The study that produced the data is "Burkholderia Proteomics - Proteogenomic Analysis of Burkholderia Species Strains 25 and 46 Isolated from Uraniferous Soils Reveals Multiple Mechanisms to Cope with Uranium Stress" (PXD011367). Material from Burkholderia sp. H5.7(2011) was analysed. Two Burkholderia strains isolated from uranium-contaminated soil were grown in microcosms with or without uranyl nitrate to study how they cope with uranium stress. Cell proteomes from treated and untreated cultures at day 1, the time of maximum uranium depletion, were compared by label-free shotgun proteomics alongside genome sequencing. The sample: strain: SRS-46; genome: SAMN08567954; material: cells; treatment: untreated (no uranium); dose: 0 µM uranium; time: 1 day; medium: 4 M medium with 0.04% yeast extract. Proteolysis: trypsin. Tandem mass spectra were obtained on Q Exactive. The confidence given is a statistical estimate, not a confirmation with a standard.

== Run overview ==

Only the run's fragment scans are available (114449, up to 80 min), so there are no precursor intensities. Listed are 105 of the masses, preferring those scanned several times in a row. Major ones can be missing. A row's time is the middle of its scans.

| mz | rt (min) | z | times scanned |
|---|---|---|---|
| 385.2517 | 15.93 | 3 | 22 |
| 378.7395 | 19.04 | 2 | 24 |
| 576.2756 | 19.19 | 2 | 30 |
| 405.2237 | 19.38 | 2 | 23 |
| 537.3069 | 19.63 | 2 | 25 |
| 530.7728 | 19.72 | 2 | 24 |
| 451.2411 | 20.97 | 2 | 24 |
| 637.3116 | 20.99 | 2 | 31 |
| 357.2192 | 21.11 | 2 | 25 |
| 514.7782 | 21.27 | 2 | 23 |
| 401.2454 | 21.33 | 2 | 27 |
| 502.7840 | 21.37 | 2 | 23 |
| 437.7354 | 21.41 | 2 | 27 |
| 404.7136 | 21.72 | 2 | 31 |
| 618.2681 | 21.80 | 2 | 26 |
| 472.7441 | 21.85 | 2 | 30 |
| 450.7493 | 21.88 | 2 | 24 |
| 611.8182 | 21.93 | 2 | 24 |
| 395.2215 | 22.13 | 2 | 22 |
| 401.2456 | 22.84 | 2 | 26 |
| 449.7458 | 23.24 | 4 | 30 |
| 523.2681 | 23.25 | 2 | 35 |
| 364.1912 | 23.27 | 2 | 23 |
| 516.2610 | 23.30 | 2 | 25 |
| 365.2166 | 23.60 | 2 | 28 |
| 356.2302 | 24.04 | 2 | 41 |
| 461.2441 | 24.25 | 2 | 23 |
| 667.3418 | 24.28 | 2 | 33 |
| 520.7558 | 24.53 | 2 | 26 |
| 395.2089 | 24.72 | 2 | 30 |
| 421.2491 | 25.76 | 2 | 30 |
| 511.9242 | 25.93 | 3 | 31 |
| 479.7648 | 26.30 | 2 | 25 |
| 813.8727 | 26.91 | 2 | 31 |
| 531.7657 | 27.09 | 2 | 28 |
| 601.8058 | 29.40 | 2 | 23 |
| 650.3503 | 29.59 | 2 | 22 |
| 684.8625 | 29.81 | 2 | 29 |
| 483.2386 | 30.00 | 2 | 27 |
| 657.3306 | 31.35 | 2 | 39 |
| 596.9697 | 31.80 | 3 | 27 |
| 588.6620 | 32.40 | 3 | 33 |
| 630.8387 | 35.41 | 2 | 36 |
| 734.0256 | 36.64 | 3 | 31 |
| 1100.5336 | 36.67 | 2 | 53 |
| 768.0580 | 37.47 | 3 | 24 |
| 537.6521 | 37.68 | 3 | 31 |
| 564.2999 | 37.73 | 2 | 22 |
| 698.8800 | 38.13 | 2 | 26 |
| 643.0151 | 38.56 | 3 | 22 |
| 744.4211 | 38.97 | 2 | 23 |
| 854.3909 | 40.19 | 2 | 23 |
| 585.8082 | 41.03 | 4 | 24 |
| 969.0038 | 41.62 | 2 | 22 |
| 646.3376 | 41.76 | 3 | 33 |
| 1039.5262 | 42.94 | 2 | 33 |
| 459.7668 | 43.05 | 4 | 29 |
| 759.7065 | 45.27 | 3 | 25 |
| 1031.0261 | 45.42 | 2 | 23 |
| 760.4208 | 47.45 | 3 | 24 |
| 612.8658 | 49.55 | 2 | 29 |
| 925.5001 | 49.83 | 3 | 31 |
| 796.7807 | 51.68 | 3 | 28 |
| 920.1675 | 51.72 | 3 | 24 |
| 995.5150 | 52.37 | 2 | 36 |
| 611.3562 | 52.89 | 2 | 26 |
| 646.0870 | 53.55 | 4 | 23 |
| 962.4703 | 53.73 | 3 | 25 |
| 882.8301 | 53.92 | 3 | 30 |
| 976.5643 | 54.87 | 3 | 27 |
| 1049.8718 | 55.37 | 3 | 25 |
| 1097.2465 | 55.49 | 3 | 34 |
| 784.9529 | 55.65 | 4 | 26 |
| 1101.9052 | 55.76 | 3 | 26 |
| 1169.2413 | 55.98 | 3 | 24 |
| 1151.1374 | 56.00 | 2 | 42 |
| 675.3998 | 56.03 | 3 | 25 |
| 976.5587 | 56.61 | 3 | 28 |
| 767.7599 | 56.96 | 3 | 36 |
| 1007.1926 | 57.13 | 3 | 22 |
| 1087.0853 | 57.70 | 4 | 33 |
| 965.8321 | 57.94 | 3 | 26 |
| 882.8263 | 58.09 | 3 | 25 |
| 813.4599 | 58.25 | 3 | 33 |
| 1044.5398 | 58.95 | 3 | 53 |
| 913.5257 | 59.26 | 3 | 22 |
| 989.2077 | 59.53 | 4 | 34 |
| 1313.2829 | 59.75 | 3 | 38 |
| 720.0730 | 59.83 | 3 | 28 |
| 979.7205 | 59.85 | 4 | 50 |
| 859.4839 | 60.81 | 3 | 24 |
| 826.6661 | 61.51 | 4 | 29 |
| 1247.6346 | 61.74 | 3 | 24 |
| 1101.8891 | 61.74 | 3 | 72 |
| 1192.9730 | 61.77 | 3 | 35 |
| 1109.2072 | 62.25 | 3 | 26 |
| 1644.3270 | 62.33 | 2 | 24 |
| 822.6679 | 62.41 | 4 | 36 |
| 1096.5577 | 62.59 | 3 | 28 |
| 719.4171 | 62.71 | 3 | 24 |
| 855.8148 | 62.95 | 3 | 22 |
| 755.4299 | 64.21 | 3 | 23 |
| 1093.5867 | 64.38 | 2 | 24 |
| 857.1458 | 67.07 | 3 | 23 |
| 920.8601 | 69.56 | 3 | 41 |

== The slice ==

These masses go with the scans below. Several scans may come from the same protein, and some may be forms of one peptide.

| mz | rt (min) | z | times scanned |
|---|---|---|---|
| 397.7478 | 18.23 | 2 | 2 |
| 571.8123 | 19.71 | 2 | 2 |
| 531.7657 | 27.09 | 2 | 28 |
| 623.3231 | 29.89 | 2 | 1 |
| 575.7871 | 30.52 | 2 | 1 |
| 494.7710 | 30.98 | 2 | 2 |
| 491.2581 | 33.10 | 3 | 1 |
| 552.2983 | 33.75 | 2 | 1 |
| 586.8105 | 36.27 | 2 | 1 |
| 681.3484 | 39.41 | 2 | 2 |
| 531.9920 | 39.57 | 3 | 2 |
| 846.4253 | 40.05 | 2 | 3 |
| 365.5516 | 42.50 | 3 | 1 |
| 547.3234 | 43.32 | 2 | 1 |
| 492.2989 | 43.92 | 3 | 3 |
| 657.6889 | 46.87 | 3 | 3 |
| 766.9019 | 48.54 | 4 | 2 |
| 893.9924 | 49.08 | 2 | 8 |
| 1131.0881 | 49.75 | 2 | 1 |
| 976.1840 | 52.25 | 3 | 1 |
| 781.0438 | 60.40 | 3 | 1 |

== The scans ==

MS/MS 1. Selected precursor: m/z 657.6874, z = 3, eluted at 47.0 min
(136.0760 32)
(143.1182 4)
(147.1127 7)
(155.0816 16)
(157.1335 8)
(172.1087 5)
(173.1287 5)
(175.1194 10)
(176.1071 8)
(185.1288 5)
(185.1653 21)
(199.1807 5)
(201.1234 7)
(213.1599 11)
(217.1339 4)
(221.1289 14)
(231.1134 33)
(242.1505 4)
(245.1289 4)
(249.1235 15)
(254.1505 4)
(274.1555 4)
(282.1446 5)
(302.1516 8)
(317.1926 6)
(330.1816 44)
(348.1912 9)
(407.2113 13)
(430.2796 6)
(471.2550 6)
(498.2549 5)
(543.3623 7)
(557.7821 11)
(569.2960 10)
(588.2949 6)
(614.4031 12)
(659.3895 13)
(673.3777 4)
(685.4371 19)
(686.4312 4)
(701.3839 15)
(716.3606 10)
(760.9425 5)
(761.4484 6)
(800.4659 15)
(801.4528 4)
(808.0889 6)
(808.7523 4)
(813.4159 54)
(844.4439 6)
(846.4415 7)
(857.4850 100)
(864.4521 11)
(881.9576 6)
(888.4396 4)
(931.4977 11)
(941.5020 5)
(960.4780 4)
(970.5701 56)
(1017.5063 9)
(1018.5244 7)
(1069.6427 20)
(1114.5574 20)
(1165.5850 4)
Candidate sequences:
1. [Formyl]-WPDARFTVLGDAALIAAR | likely
2. WPDARFT[Formyl]VLGDAALIAAR | long shot
From: 4-hydroxythreonine-4-phosphate dehydrogenase (pdxA, A0ABD6Q938, Burkholderia ubonensis)
Explained peaks for the leading candidate:
mz,ion
175.1194,y(1) +R
317.1926,y(3) +AA
430.2796,y(4) +I
543.3623,y(5) +L
614.4031,y(6) +A
685.4371,y(7) +A
800.4659,y(8) +D
857.4850,y(9) +G
970.5701,y(10) +L
1069.6427,y(11) +V
659.3895,y(13)^2+ +FT
1114.5574,b(9)
557.7821,b(9)^2+
330.1816,internal FTV-18
348.1912,internal FTV

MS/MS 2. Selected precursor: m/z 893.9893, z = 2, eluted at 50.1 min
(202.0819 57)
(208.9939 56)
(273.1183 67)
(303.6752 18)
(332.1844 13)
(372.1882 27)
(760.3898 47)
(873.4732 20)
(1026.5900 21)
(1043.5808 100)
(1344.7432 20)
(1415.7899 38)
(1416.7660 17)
Candidate sequences:
1. NSAVASTIGLLDLSAQAR | very likely
From: Amino acid ABC transporter permease (WT26_06595, A0A1B4PP87, Burkholderia cepacia)
Explained peaks:
mz,ion
760.3898,y(7)
873.4732,y(8) +L
1043.5808,y(10) +GL
1344.7432,y(13) +STI
1415.7899,y(14) +A
202.0819,b(2) +NS
273.1183,b(3) +A
372.1882,b(4) +V

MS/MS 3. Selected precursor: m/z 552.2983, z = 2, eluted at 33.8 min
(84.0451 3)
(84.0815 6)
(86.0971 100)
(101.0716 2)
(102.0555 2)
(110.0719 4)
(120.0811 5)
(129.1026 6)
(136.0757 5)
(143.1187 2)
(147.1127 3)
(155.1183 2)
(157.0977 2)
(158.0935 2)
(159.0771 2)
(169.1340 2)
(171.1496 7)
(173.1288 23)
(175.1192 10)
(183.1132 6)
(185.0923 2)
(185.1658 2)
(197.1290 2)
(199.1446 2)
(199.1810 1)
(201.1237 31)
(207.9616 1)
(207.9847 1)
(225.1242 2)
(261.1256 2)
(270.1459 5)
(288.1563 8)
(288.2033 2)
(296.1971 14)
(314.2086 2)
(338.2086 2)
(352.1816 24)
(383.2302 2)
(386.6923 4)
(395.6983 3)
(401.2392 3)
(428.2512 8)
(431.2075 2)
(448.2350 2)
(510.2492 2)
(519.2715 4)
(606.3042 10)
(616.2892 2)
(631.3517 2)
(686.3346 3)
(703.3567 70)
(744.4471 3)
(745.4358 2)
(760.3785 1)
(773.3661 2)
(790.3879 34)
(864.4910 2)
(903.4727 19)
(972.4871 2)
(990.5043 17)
Candidate sequences:
1. ISLSPSAC[Carbamidomethyl]LR | near certain
From: AsnC family transcriptional regulator (BGV66_15520, A0A107UYK9, Burkholderia ubonensis)
Explained peaks:
mz,ion
175.1192,y(1) +R
288.2033,y(2) +L
448.2350,y(3) +C[Carbamidomethyl]
519.2715,y(4) +A
606.3042,y(5) +S
703.3567,y(6) +P
352.1816,y(6)^2+
790.3879,y(7) +S
395.6983,y(7)^2+
903.4727,y(8) +L
990.5043,y(9) +S
201.1237,b(2) +IS
314.2086,b(3) +L
401.2392,b(4) +S
158.0935,y(1)-17
431.2075,y(3)-17
686.3346,y(6)-17
773.3661,y(7)-17
386.6923,y(7)-18^2+
972.4871,y(9)-18
183.1132,b(2)-18
296.1971,b(3)-18
383.2302,b(4)-18
173.1288,a(2)
157.0977,internal SP-28
159.0771,internal SA
185.0923,internal SP
270.1459,internal SLS-18
288.1563,internal SLS
86.0971,Imm-L/I

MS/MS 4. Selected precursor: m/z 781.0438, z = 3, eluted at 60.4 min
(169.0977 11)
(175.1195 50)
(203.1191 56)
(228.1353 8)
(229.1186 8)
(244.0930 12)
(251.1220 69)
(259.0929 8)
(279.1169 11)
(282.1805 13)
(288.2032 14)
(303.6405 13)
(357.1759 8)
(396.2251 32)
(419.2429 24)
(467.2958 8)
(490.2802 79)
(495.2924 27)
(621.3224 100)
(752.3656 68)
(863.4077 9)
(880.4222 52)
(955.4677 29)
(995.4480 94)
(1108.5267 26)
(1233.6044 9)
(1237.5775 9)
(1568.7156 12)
Candidate sequences:
1. FMPALNVTTEEIDQMMAMLR | near certain
From: Acetylornithine aminotransferase (argD_1, A0A106LYR8, Burkholderia cepacia)
Explained peaks:
mz,ion
175.1195,y(1) +R
288.2032,y(2) +L
419.2429,y(3) +M
490.2802,y(4) +A
621.3224,y(5) +M
752.3656,y(6) +M
880.4222,y(7) +Q
995.4480,y(8) +D
1108.5267,y(9) +I
1237.5775,y(10) +E
1568.7156,y(13) +TTE
279.1169,b(2) +FM
251.1220,a(2)
169.0977,internal PA
228.1353,internal LN
229.1186,internal ID
244.0930,internal DQ
259.0929,internal EE
282.1805,internal PAL
357.1759,internal IDQ
396.2251,internal PALN
495.2924,internal PALNV

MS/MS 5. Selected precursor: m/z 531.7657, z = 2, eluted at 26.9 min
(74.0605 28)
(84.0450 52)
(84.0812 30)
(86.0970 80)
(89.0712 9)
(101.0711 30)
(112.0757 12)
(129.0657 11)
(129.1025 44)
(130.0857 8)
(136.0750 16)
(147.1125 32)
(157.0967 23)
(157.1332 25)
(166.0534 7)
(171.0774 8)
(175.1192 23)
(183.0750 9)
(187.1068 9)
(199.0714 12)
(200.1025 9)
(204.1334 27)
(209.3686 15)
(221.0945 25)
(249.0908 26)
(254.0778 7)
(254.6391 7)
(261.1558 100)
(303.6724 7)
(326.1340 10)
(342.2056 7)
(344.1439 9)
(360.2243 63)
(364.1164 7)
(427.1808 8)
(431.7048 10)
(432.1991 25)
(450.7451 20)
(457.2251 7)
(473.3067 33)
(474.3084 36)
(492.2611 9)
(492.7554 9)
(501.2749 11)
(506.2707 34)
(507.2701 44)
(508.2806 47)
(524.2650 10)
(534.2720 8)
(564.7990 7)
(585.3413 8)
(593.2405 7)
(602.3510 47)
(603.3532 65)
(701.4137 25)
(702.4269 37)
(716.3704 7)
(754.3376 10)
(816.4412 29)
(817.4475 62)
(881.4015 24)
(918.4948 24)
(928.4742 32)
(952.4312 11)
Candidate sequences:
1. QAFVSPDGGGK | toss-up
From: RHS family protein (wapA_6, A0AAE8NDG1, Burkholderia cepacia), if the peptide is right
Explained peaks:
mz,ion
147.1125,y(1) +K
204.1334,y(2) +G
261.1558,y(3) +G
200.1025,b(2) +QA
129.1025,y(1)-18
130.0857,y(1)-17
187.1068,y(2)-17
183.0750,b(2)-17
101.0711,a(1)
84.0450,Imm-Q-17
84.0812,Imm-K-17

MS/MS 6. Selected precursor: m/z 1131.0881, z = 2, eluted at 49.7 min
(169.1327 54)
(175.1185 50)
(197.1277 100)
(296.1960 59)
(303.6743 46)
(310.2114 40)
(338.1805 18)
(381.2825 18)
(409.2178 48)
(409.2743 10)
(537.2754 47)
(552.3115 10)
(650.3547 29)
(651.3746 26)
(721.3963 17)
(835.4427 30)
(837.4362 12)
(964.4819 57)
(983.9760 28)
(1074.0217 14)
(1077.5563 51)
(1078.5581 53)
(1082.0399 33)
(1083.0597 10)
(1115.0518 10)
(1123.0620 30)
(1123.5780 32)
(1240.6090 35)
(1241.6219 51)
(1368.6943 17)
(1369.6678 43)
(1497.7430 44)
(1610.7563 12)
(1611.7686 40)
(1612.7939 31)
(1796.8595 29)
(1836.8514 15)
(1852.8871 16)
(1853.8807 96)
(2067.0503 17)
Candidate sequences: no reliable match

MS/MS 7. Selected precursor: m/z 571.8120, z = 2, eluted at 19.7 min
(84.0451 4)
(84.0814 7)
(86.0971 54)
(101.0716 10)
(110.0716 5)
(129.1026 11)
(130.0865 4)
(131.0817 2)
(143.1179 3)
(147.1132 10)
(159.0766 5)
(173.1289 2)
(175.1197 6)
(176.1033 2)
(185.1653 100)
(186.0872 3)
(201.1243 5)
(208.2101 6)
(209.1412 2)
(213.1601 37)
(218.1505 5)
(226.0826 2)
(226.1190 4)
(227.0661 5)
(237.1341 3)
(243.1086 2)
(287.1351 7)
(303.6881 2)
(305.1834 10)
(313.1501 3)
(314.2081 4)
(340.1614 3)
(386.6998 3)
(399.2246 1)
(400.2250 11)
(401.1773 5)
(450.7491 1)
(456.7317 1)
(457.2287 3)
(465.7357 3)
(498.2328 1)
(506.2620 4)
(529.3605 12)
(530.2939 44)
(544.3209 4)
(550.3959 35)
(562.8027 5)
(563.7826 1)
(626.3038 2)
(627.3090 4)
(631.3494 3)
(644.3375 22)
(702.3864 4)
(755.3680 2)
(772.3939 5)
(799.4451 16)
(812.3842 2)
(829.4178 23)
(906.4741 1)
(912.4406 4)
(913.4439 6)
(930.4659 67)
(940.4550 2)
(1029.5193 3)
Candidate sequences:
1. LVTGQNPQSAK | near certain
From: Type 1 glutamine amidotransferase domain-containing protein (CO711_21260, A0AAQ0JKE4, Burkholderia cepacia)
Explained peaks:
mz,ion
147.1132,y(1) +K
218.1505,y(2) +A
305.1834,y(3) +S
530.2939,y(5) +PQ
644.3375,y(6) +N
772.3939,y(7) +Q
386.6998,y(7)^2+
829.4178,y(8) +G
930.4659,y(9) +T
465.7357,y(9)^2+
213.1601,b(2) +LV
314.2081,b(3) +T
129.1026,y(1)-18
130.0865,y(1)-17
201.1243,y(2)-17
627.3090,y(6)-17
755.3680,y(7)-17
812.3842,y(8)-17
913.4439,y(9)-17
456.7317,y(9)-18^2+
506.2620,y(10)-18^2+
185.1653,a(2)
562.8027,p-18^2+
131.0817,internal TG-28
159.0766,internal TG
186.0872,internal GQ
226.1190,internal PQ
243.1086,internal QN
287.1351,internal TGQ
313.1501,internal PQS
340.1614,internal QNP
401.1773,internal TGQN
84.0451,Imm-Q-17
84.0814,Imm-K-17
86.0971,Imm-L/I
101.0716,Imm-Q

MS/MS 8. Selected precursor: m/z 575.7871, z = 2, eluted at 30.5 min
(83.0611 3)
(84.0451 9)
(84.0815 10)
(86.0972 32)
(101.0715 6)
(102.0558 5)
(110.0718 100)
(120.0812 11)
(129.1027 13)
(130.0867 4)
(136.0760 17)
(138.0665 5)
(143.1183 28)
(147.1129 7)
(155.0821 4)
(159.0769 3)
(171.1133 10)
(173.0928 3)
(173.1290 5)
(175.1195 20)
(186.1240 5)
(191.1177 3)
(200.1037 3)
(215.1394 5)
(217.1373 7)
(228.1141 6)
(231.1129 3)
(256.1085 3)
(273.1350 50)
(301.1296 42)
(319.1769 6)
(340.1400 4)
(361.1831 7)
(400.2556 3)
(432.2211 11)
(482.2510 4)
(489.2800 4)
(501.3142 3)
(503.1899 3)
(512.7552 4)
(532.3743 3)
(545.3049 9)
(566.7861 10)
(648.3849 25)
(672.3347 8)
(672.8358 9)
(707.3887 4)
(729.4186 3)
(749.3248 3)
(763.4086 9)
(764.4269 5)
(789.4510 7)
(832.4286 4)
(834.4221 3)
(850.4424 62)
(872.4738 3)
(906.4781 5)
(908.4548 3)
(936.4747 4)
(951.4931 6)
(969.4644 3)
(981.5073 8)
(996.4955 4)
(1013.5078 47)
Candidate sequences:
1. HYSDFVLNR | very likely
From: AsnC family transcriptional regulator (BGV66_15520, A0A107UYK9, Burkholderia ubonensis)
Explained peaks:
mz,ion
175.1195,y(1) +R
501.3142,y(4) +VLN
648.3849,y(5) +F
763.4086,y(6) +D
850.4424,y(7) +S
1013.5078,y(8) +Y
301.1296,b(2) +HY
503.1899,b(4) +SD
749.3248,b(6) +FV
832.4286,y(7)-18
273.1350,a(2)
566.7861,p-18^2+
86.0972,Imm-L/I
110.0718,Imm-H
120.0812,Imm-F
136.0760,Imm-Y

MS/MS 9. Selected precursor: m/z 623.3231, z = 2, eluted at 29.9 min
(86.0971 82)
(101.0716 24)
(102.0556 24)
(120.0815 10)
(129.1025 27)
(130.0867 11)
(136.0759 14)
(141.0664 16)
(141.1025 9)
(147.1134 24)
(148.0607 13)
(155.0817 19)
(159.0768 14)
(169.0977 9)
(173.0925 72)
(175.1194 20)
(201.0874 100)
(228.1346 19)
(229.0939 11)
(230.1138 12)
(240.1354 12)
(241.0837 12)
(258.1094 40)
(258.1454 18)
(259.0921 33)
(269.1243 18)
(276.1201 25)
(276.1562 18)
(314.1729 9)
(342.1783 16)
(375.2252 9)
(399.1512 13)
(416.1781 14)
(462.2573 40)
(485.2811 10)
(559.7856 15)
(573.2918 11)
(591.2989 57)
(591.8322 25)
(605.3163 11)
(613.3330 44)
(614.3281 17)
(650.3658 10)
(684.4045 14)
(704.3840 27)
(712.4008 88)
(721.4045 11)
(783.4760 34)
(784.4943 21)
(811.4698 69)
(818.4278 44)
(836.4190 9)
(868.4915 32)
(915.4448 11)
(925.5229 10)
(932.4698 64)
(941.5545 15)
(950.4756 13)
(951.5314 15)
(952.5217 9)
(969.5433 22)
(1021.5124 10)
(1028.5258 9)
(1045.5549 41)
Candidate sequences:
1. AELNNIESVEK | near certain
From: a variant or close relative of Acetylornithine aminotransferase (argD_1, A0A106LYR8, Burkholderia cepacia)
Explained peaks:
mz,ion
147.1134,y(1) +K
276.1562,y(2) +E
375.2252,y(3) +V
462.2573,y(4) +S
591.2989,y(5) +E
704.3840,y(6) +I
818.4278,y(7) +N
932.4698,y(8) +N
1045.5549,y(9) +L
201.0874,b(2) +AE
314.1729,b(3) +L
129.1025,y(1)-18
130.0867,y(1)-17
258.1454,y(2)-18
573.2918,y(5)-18
915.4448,y(8)-17
1028.5258,y(9)-17
173.0925,a(2)
228.1346,internal LN
229.0939,internal NN
342.1783,internal LNN
86.0971,Imm-L/I
102.0556,Imm-E

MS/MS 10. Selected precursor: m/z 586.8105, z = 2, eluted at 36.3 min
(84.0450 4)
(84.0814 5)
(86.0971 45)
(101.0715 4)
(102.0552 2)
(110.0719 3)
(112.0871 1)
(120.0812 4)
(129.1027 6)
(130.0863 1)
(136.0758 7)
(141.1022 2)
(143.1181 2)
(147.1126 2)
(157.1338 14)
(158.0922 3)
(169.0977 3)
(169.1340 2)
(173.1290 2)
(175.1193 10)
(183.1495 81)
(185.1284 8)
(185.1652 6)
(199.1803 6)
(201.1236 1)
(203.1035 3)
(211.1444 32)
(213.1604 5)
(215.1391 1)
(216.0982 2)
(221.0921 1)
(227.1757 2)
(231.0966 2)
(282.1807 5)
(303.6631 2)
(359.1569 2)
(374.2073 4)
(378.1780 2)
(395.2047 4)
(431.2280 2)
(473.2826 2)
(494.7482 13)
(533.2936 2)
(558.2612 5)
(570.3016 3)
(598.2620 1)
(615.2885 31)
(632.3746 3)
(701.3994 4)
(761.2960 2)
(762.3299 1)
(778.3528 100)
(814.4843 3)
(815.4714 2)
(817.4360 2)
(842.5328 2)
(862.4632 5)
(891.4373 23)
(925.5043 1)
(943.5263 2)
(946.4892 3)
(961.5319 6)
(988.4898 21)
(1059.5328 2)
Candidate sequences:
1. LAPIYGYGYR | near certain
From: DNA-binding response regulator (C5615_11135, A0A2S8IXN8, Burkholderia cepacia)
Explained peaks:
mz,ion
175.1193,y(1) +R
395.2047,y(3) +GY
615.2885,y(5) +GY
778.3528,y(6) +Y
891.4373,y(7) +I
988.4898,y(8) +P
494.7482,y(8)^2+
1059.5328,y(9) +A
185.1284,b(2) +LA
282.1807,b(3) +P
158.0922,y(1)-17
378.1780,y(3)-17
598.2620,y(5)-17
157.1338,a(2)
141.1022,internal AP-28
169.0977,internal AP
183.1495,internal PI-28
211.1444,internal PI
221.0921,internal YG
374.2073,internal PIY
431.2280,internal PIYG
86.0971,Imm-L/I
112.0871,Imm-R-17
136.0758,Imm-Y

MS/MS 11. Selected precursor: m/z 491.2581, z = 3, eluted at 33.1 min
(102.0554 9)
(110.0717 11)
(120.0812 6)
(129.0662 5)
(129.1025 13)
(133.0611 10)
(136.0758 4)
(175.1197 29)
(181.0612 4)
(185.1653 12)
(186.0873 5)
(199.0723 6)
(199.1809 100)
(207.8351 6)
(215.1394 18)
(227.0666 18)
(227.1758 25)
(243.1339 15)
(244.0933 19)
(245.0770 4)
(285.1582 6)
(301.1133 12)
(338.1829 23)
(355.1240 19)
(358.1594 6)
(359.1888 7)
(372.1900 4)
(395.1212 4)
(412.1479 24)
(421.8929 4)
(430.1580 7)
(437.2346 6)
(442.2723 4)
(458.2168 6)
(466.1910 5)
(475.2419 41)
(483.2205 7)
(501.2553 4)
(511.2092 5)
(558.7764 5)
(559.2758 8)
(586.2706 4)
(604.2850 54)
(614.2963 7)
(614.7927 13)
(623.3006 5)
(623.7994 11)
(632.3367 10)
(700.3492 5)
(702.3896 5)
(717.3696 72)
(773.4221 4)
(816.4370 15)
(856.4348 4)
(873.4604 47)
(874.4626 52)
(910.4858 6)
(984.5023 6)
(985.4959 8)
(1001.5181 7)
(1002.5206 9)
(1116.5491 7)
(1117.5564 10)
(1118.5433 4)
Candidate sequences:
1. LLEDQGVIEHYR | near certain
From: AsnC family transcriptional regulator (BGV66_15520, A0A107UYK9, Burkholderia ubonensis)
Explained peaks:
mz,ion
175.1197,y(1) +R
338.1829,y(2) +Y
475.2419,y(3) +H
604.2850,y(4) +E
717.3696,y(5) +I
359.1888,y(5)^2+
816.4370,y(6) +V
873.4604,y(7) +G
437.2346,y(7)^2+
1001.5181,y(8) +Q
1116.5491,y(9) +D
558.7764,y(9)^2+
623.3006,y(10)^2+ +E
227.1758,b(2) +LL
458.2168,y(3)-17
586.2706,y(4)-18
700.3492,y(5)-17
856.4348,y(7)-17
614.2963,y(10)-18^2+
1117.5564,b(10)-17
559.2758,b(10)-17^2+
199.1809,a(2)
186.0873,internal QG
215.1394,internal LE-28
227.0666,internal ED-18
243.1339,internal LE
244.0933,internal DQ
245.0770,internal ED
285.1582,internal QGV
301.1133,internal DQG
358.1594,internal LED
430.1580,internal EDQG
102.0554,Imm-E
110.0717,Imm-H
136.0758,Imm-Y
874.4626,y(7) 13C
1002.5206,y(8) 13C

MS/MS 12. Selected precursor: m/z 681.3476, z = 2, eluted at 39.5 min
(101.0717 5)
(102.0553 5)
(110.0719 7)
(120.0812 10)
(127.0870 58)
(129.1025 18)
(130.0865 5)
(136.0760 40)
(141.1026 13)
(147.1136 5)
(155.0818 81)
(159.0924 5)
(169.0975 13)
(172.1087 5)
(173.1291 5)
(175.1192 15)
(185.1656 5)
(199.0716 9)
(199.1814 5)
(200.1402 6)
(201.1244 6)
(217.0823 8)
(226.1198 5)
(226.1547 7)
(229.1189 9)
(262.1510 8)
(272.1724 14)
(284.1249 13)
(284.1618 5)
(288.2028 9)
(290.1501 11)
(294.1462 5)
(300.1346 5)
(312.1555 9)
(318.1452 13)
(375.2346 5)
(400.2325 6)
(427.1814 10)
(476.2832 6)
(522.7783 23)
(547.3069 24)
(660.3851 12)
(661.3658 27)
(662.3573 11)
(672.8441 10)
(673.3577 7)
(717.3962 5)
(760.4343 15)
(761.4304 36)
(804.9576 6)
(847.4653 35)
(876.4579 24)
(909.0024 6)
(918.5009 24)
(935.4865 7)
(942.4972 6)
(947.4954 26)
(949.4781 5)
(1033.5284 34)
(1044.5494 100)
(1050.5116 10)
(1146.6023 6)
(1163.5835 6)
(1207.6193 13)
Candidate sequences:
1. GPYPADTLFQPR | near certain
From: 4-hydroxythreonine-4-phosphate dehydrogenase (pdxA, A0ABD6Q938, Burkholderia ubonensis)
Explained peaks:
mz,ion
175.1192,y(1) +R
272.1724,y(2) +P
400.2325,y(3) +Q
660.3851,y(5) +LF
761.4304,y(6) +T
876.4579,y(7) +D
947.4954,y(8) +A
1044.5494,y(9) +P
522.7783,y(9)^2+
1207.6193,y(10) +Y
155.0818,b(2) +GP
318.1452,b(3) +Y
300.1346,b(3)-18
127.0870,a(2)
290.1501,a(3)
141.1026,internal PA-28
169.0975,internal PA
199.0716,internal DT-18
217.0823,internal DT
226.1198,internal QP
284.1249,internal PAD
101.0717,Imm-Q
120.0812,Imm-F
136.0760,Imm-Y

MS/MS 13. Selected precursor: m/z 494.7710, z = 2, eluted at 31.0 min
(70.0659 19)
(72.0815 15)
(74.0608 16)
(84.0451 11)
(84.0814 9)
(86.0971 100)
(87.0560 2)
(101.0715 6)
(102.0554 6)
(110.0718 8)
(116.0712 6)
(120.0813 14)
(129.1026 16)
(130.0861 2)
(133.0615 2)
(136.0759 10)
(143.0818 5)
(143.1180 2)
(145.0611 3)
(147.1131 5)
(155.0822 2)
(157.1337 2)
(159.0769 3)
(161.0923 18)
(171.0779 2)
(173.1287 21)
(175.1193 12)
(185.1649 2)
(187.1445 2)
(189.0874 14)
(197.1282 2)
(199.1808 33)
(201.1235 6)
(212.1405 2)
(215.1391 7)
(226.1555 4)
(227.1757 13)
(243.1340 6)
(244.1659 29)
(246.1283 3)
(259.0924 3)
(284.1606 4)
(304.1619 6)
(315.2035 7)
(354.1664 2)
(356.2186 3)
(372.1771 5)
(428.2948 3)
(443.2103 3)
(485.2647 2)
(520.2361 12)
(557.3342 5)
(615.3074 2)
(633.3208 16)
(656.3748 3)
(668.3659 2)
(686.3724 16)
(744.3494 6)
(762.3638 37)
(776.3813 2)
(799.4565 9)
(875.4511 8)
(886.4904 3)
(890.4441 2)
Candidate sequences:
1. LLELSEER | near certain
From: Acetylornithine aminotransferase (argD_1, A0A106LYR8, Burkholderia cepacia)
Explained peaks:
mz,ion
175.1193,y(1) +R
304.1619,y(2) +E
520.2361,y(4) +SE
633.3208,y(5) +L
762.3638,y(6) +E
875.4511,y(7) +L
227.1757,b(2) +LL
356.2186,b(3) +E
615.3074,y(5)-18
744.3494,y(6)-18
199.1808,a(2)
173.1287,internal LS-28
201.1235,internal LS
215.1391,internal LE-28
243.1340,internal LE
259.0924,internal EE
84.0451,Imm-E-18
86.0971,Imm-L/I
102.0554,Imm-E

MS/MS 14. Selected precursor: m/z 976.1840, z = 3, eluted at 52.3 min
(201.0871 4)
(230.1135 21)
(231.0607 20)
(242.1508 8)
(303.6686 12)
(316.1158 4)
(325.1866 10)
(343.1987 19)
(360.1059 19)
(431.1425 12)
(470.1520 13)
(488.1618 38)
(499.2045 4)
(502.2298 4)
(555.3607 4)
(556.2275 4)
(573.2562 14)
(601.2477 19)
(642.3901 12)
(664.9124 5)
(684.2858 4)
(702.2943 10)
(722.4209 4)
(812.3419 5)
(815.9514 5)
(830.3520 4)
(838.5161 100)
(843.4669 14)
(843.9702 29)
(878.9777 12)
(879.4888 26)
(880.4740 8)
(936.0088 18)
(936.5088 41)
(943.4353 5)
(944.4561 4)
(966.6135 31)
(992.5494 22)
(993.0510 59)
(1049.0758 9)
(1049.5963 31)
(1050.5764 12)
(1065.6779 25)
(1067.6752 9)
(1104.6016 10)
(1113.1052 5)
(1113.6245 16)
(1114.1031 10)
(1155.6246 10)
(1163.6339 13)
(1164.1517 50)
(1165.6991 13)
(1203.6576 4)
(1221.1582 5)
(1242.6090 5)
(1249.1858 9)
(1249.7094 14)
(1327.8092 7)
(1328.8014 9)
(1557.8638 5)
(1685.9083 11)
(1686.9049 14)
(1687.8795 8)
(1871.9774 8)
Candidate sequences:
1. DDEAGITQILNAGADDYVVKPVSGPILR | near certain
From: DNA-binding response regulator (C5615_11135, A0A2S8IXN8, Burkholderia cepacia)
Explained peaks:
mz,ion
555.3607,y(5)
642.3901,y(6) +S
838.5161,y(8) +PV
966.6135,y(9) +K
1065.6779,y(10) +V
1327.8092,y(12) +YV
1557.8638,y(14) +DD
1685.9083,y(16) +GA
843.4669,y(16)^2+
878.9777,y(17)^2+ +A
936.0088,y(18)^2+ +N
992.5494,y(19)^2+ +L
1049.0758,y(20)^2+ +I
1113.1052,y(21)^2+ +Q
1163.6339,y(22)^2+ +T
231.0607,b(2) +DD
360.1059,b(3) +E
431.1425,b(4) +A
488.1618,b(5) +G
601.2477,b(6) +I
702.2943,b(7) +T
830.3520,b(8) +Q
943.4353,b(9) +I
1104.6016,y(21)-17^2+
470.1520,b(5)-18
684.2858,b(7)-18
812.3419,b(8)-18
201.0871,internal EA
230.1135,internal TQ
242.1508,internal QI
316.1158,internal DEA
325.1866,internal ITQ-18
343.1987,internal ITQ
1328.8014,y(12) 13C
1686.9049,y(16) 13C

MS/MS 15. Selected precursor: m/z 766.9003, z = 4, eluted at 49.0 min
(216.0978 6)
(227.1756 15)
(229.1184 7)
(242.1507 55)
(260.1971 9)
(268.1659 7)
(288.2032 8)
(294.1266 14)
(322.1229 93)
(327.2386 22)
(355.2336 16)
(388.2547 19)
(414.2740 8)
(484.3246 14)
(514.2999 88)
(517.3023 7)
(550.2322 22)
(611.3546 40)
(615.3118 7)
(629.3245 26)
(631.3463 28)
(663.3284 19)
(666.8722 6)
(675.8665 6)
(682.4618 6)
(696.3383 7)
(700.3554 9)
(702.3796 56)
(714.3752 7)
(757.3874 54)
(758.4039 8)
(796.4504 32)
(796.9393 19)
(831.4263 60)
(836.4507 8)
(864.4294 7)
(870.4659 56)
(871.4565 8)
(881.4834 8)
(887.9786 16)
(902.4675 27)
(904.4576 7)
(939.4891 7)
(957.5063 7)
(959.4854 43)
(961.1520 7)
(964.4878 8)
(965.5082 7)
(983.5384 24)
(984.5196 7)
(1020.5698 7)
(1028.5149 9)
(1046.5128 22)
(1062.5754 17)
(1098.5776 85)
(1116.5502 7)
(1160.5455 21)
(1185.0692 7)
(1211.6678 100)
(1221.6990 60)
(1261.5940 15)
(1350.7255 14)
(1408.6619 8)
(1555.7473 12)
Candidate sequences:
1. LAGLLTQHSVFDKVFFTNSGAEANEGAIK | near certain
From: Acetylornithine aminotransferase (argD_1, A0A106LYR8, Burkholderia cepacia)
Explained peaks:
mz,ion
260.1971,y(2) +IK
388.2547,y(4) +GA
517.3023,y(5) +E
631.3463,y(6) +N
702.3796,y(7) +A
831.4263,y(8) +E
902.4675,y(9) +A
959.4854,y(10) +G
1046.5128,y(11) +S
1160.5455,y(12) +N
1261.5940,y(13) +T
1408.6619,y(14) +F
1555.7473,y(15) +F
984.5196,y(28)^3+
242.1507,b(3) +LAG
355.2336,b(4) +L
1020.5698,b(10)
1028.5149,y(11)-18
696.3383,y(14)-17^2+
327.2386,a(4)
216.0978,internal SGA

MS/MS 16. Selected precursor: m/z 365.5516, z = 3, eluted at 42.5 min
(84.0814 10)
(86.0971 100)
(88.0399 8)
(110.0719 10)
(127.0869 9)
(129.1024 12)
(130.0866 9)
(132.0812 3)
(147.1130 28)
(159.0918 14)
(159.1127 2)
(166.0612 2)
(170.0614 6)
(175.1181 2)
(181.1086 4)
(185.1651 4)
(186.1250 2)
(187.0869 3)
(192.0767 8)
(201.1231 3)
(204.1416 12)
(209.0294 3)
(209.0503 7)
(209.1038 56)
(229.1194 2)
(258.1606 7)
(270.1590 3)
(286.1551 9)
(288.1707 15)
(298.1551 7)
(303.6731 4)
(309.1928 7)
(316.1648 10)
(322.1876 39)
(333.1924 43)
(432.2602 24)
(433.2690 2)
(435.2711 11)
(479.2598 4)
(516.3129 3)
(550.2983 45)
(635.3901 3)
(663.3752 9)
Candidate sequences:
1. AHILDLVWK | near certain
From: DNA-binding response regulator (C5615_11135, A0A2S8IXN8, Burkholderia cepacia)
Explained peaks:
mz,ion
147.1130,y(1) +K
333.1924,y(2) +W
432.2602,y(3) +V
209.1038,b(2) +AH
322.1876,b(3) +I
435.2711,b(4) +L
550.2983,b(5) +D
129.1024,y(1)-18
130.0866,y(1)-17
316.1648,y(2)-17
181.1086,a(2)
201.1231,internal LD-28
229.1194,internal LD
258.1606,internal VW-28
286.1551,internal VW
479.2598,internal HILD
84.0814,Imm-K-17
86.0971,Imm-L/I
88.0399,Imm-D
110.0719,Imm-H
159.0918,Imm-W

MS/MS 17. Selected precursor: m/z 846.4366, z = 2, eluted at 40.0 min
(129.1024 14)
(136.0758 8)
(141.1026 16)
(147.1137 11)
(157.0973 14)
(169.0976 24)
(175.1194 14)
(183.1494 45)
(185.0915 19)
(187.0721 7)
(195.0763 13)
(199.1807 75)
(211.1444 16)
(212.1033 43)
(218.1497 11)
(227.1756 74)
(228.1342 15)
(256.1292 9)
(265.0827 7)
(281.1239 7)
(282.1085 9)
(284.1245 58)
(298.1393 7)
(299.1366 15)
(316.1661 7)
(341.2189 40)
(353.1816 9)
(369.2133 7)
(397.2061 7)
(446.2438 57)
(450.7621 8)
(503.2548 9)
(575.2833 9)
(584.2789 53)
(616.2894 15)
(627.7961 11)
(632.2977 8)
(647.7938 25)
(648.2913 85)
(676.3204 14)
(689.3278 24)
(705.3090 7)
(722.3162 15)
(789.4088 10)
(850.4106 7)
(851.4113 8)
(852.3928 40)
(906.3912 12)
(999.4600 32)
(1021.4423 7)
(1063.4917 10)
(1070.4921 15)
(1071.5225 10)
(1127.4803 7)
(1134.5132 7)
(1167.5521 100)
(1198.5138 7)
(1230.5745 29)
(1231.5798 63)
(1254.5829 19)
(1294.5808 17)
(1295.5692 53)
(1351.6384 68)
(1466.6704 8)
Candidate sequences:
1. LLNPSPAFYNEPMAK | very likely
From: Acetylornithine aminotransferase (argD_1, A0A106LYR8, Burkholderia cepacia)
Explained peaks:
mz,ion
147.1137,y(1) +K
218.1497,y(2) +A
446.2438,y(4) +PM
575.2833,y(5) +E
689.3278,y(6) +N
852.3928,y(7) +Y
999.4600,y(8) +F
1070.4921,y(9) +A
1167.5521,y(10) +P
584.2789,y(10)^2+
1254.5829,y(11) +S
627.7961,y(11)^2+
1351.6384,y(12) +P
676.3204,y(12)^2+
227.1756,b(2) +LL
341.2189,b(3) +N
129.1024,y(1)-18
199.1807,a(2)
141.1026,internal PA-28
157.0973,internal PS-28
169.0976,internal PA
185.0915,internal PS
212.1033,internal NP
228.1342,internal LN
256.1292,internal SPA
281.1239,internal NPS-18
299.1366,internal NPS
316.1661,internal PAF
353.1816,internal PSPA
722.3162,internal PAFYNE
136.0758,Imm-Y
Probably co-isolated: DAPIPAEM[Oxidation]FAEQAER [z=2] - y(1) 175.1194, b(2) 187.0721, b(3) 284.1245, b(4) 397.2061, y(4) 503.2548, y(5) 632.2977, y(7) 850.4106, y(11) 1294.5808

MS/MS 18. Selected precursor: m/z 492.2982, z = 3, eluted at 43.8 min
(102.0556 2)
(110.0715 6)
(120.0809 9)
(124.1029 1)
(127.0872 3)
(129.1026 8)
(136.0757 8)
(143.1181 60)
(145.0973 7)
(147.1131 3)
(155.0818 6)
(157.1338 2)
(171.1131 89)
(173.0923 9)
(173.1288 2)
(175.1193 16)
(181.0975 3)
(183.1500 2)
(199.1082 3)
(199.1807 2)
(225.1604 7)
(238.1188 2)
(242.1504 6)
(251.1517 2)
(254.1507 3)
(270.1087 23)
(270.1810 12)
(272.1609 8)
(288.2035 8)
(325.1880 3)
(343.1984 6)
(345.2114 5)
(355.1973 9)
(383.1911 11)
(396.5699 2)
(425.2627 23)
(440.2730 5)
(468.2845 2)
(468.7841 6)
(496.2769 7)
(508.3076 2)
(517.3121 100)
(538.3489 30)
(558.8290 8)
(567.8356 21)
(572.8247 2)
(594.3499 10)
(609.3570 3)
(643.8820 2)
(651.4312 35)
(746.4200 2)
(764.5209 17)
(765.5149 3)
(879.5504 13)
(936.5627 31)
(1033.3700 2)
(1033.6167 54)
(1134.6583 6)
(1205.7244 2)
Candidate sequences:
1. VAVATPGDILLHIR | near certain
From: Peroxidase (C5615_18580, A0A2S8IQ45, Burkholderia cepacia)
Explained peaks:
mz,ion
175.1193,y(1) +R
288.2035,y(2) +I
425.2627,y(3) +H
538.3489,y(4) +L
651.4312,y(5) +L
764.5209,y(6) +I
879.5504,y(7) +D
440.2730,y(7)^2+
936.5627,y(8) +G
468.7841,y(8)^2+
1033.6167,y(9) +P
517.3121,y(9)^2+
1134.6583,y(10) +T
567.8356,y(10)^2+
171.1131,b(2) +VA
270.1810,b(3) +V
594.3499,b(12)^2+
508.3076,y(9)-18^2+
558.8290,y(10)-18^2+
643.8820,y(12)-18^2+
143.1181,a(2)
127.0872,internal PG-28
145.0973,internal AT-28
155.0818,internal PG
173.0923,internal AT
181.0975,internal TP-18
199.1082,internal TP
242.1504,internal AVA
251.1517,internal LH
254.1507,internal VAT-18
270.1087,internal PGD
272.1609,internal VAT
343.1984,internal AVAT
383.1911,internal PGDI
496.2769,internal PGDIL
609.3570,internal PGDILL
110.0715,Imm-H

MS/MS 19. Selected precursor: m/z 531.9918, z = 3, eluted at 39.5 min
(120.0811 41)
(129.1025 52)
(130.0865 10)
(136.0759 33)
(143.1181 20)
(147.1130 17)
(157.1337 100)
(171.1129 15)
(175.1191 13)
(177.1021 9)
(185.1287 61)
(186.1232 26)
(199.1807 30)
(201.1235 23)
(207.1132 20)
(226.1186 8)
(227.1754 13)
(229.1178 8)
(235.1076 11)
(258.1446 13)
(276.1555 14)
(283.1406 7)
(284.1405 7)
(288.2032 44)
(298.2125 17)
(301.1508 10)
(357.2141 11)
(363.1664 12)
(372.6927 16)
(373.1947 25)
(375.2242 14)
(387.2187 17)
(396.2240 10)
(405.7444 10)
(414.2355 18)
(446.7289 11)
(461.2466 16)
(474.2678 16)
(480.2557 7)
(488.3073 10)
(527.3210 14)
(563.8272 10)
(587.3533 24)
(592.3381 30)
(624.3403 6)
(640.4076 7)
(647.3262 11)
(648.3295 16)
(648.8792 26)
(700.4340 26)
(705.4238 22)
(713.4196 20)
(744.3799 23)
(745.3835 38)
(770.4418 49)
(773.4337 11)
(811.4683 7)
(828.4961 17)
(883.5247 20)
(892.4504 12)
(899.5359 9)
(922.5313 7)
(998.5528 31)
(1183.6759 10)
Candidate sequences:
1. ALLLGKDIGPQIVEK | near certain
From: Acetylornithine aminotransferase (argD_1, A0A106LYR8, Burkholderia cepacia)
Explained peaks:
mz,ion
147.1130,y(1) +K
276.1555,y(2) +E
375.2242,y(3) +V
488.3073,y(4) +I
713.4196,y(6) +PQ
357.2141,y(6)^2+
770.4418,y(7) +G
883.5247,y(8) +I
998.5528,y(9) +D
563.8272,y(10)^2+ +K
1183.6759,y(11) +G
592.3381,y(11)^2+
648.8792,y(12)^2+ +L
705.4238,y(13)^2+ +L
185.1287,b(2) +AL
298.2125,b(3) +L
129.1025,y(1)-18
130.0865,y(1)-17
258.1446,y(2)-18
157.1337,a(2)
283.1406,internal GPQ
301.1508,internal GKD
396.2240,internal IGPQ
414.2355,internal LGKD

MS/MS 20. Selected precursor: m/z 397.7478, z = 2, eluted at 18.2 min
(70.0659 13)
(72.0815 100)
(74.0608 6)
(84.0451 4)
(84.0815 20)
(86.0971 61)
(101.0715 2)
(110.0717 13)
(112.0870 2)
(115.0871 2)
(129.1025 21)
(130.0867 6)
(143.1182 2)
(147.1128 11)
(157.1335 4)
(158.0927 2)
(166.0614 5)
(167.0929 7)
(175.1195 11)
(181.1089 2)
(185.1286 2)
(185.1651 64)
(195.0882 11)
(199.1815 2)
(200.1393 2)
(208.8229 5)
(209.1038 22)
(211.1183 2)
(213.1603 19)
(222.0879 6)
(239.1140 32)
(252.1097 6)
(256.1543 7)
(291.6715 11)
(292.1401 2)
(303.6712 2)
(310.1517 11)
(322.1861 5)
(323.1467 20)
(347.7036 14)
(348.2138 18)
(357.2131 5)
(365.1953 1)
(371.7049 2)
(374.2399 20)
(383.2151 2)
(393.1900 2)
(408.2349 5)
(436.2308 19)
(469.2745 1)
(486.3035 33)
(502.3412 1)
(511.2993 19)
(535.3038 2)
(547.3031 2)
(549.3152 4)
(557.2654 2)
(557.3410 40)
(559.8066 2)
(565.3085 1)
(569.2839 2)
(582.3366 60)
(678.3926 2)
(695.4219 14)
Candidate sequences:
1. VLAHNLK | near certain
From: AsnC family transcriptional regulator (BGV66_15520, A0A107UYK9, Burkholderia ubonensis)
Explained peaks:
mz,ion
147.1128,y(1) +K
374.2399,y(3) +NL
511.2993,y(4) +H
256.1543,y(4)^2+
582.3366,y(5) +A
291.6715,y(5)^2+
695.4219,y(6) +L
348.2138,y(6)^2+
213.1603,b(2) +VL
535.3038,b(5) +AHN
129.1025,y(1)-18
130.0867,y(1)-17
357.2131,y(3)-17
565.3085,y(5)-17
678.3926,y(6)-17
185.1651,a(2)
157.1335,internal LA-28
181.1089,internal AH-28
185.1286,internal LA
209.1038,internal AH
252.1097,internal HN
322.1861,internal LAH
323.1467,internal AHN
365.1953,internal HNL
436.2308,internal LAHN
72.0815,Imm-V
84.0815,Imm-K-17
86.0971,Imm-L/I
110.0717,Imm-H

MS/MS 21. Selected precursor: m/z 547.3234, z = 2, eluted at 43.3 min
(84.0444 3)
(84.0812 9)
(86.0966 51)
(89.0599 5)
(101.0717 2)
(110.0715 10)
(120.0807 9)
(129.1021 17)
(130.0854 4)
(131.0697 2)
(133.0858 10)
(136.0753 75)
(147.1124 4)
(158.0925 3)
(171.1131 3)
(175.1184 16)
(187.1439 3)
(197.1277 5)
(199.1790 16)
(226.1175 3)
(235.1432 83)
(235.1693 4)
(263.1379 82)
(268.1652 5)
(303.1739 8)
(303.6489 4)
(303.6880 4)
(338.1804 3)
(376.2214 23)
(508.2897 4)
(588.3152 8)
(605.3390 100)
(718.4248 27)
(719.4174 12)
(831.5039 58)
Candidate sequences:
1. YVLLPVAYR | near certain
From: Amino acid ABC transporter permease (WT26_06595, A0A1B4PP87, Burkholderia cepacia)
Explained peaks:
mz,ion
175.1184,y(1) +R
338.1804,y(2) +Y
508.2897,y(4) +VA
605.3390,y(5) +P
303.1739,y(5)^2+
718.4248,y(6) +L
831.5039,y(7) +L
263.1379,b(2) +YV
376.2214,b(3) +L
158.0925,y(1)-17
588.3152,y(5)-17
235.1432,a(2)
171.1131,internal VA
197.1277,internal PV
268.1652,internal PVA
86.0966,Imm-L/I
136.0753,Imm-Y

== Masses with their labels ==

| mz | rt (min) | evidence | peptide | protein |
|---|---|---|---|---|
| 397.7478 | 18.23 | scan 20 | VLAHNLK | AsnC family transcriptional regulator (A0A107UYK9) |
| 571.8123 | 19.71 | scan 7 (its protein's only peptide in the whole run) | LVTGQNPQSAK | Type 1 glutamine amidotransferase domain-containing protein (A0AAQ0JKE4) (rests on one peptide) |
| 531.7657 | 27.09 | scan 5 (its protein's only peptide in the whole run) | QAFVSPDGGGK (only a guess) | RHS family protein (A0AAE8NDG1), if the peptide is right (rests on one peptide) |
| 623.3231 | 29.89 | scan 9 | AELNNIESVEK | a variant or close relative of Acetylornithine aminotransferase (A0A106LYR8) |
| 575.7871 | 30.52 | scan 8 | HYSDFVLNR | AsnC family transcriptional regulator (A0A107UYK9) |
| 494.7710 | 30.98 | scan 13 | LLELSEER | Acetylornithine aminotransferase (A0A106LYR8) |
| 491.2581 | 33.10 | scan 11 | LLEDQGVIEHYR | AsnC family transcriptional regulator (A0A107UYK9) |
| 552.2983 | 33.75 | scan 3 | ISLSPSAC[Carbamidomethyl]LR | AsnC family transcriptional regulator (A0A107UYK9) |
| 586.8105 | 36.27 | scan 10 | LAPIYGYGYR | DNA-binding response regulator (A0A2S8IXN8) |
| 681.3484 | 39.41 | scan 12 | GPYPADTLFQPR | pdxA |
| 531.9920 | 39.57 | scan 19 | ALLLGKDIGPQIVEK | Acetylornithine aminotransferase (A0A106LYR8) |
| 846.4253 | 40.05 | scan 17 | LLNPSPAFYNEPMAK | Acetylornithine aminotransferase (A0A106LYR8) |
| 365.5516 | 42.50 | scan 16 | AHILDLVWK | DNA-binding response regulator (A0A2S8IXN8) |
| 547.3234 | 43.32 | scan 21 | YVLLPVAYR | Amino acid ABC transporter permease (A0A1B4PP87) |
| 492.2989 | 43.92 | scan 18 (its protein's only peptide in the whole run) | VAVATPGDILLHIR | Peroxidase (A0A2S8IQ45) (rests on one peptide) |
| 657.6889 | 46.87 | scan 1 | [Formyl]-WPDARFTVLGDAALIAAR (site uncertain) | pdxA |
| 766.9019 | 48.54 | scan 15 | LAGLLTQHSVFDKVFFTNSGAEANEGAIK | Acetylornithine aminotransferase (A0A106LYR8) |
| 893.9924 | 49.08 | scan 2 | NSAVASTIGLLDLSAQAR | Amino acid ABC transporter permease (A0A1B4PP87) |
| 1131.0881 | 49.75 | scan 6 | no label | - |
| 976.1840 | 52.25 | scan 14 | DDEAGITQILNAGADDYVVKPVSGPILR | DNA-binding response regulator (A0A2S8IXN8) |
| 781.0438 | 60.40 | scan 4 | FMPALNVTTEEIDQMMAMLR | Acetylornithine aminotransferase (A0A106LYR8) |

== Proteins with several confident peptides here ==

- Scans 1 and 12: 2 peptides of 4-hydroxythreonine-4-phosphate dehydrogenase (pdxA, A0ABD6Q938, Burkholderia ubonensis). These scans cover residues 34-51 and 240-251 of its 334 residues.
- Scans 2 and 21: 2 peptides of Amino acid ABC transporter permease (WT26_06595, A0A1B4PP87, Burkholderia cepacia). These scans cover residues 158-166 and 182-199 of its 246 residues.
- Scans 3, 8, 11 and 20: 4 peptides of AsnC family transcriptional regulator (BGV66_15520, A0A107UYK9, Burkholderia ubonensis). These scans cover residues 32-41, 45-56 and 113-128 of its 166 residues.
- Scans 4, 9, 13, 15, 17 and 19: 6 peptides of Acetylornithine aminotransferase (argD_1, A0A106LYR8, Burkholderia cepacia) or of its close relatives.
- Scans 10, 14 and 16: 3 peptides of DNA-binding response regulator (C5615_11135, A0A2S8IXN8, Burkholderia cepacia). These scans cover residues 84-111, 176-184 and 215-224 of its 234 residues.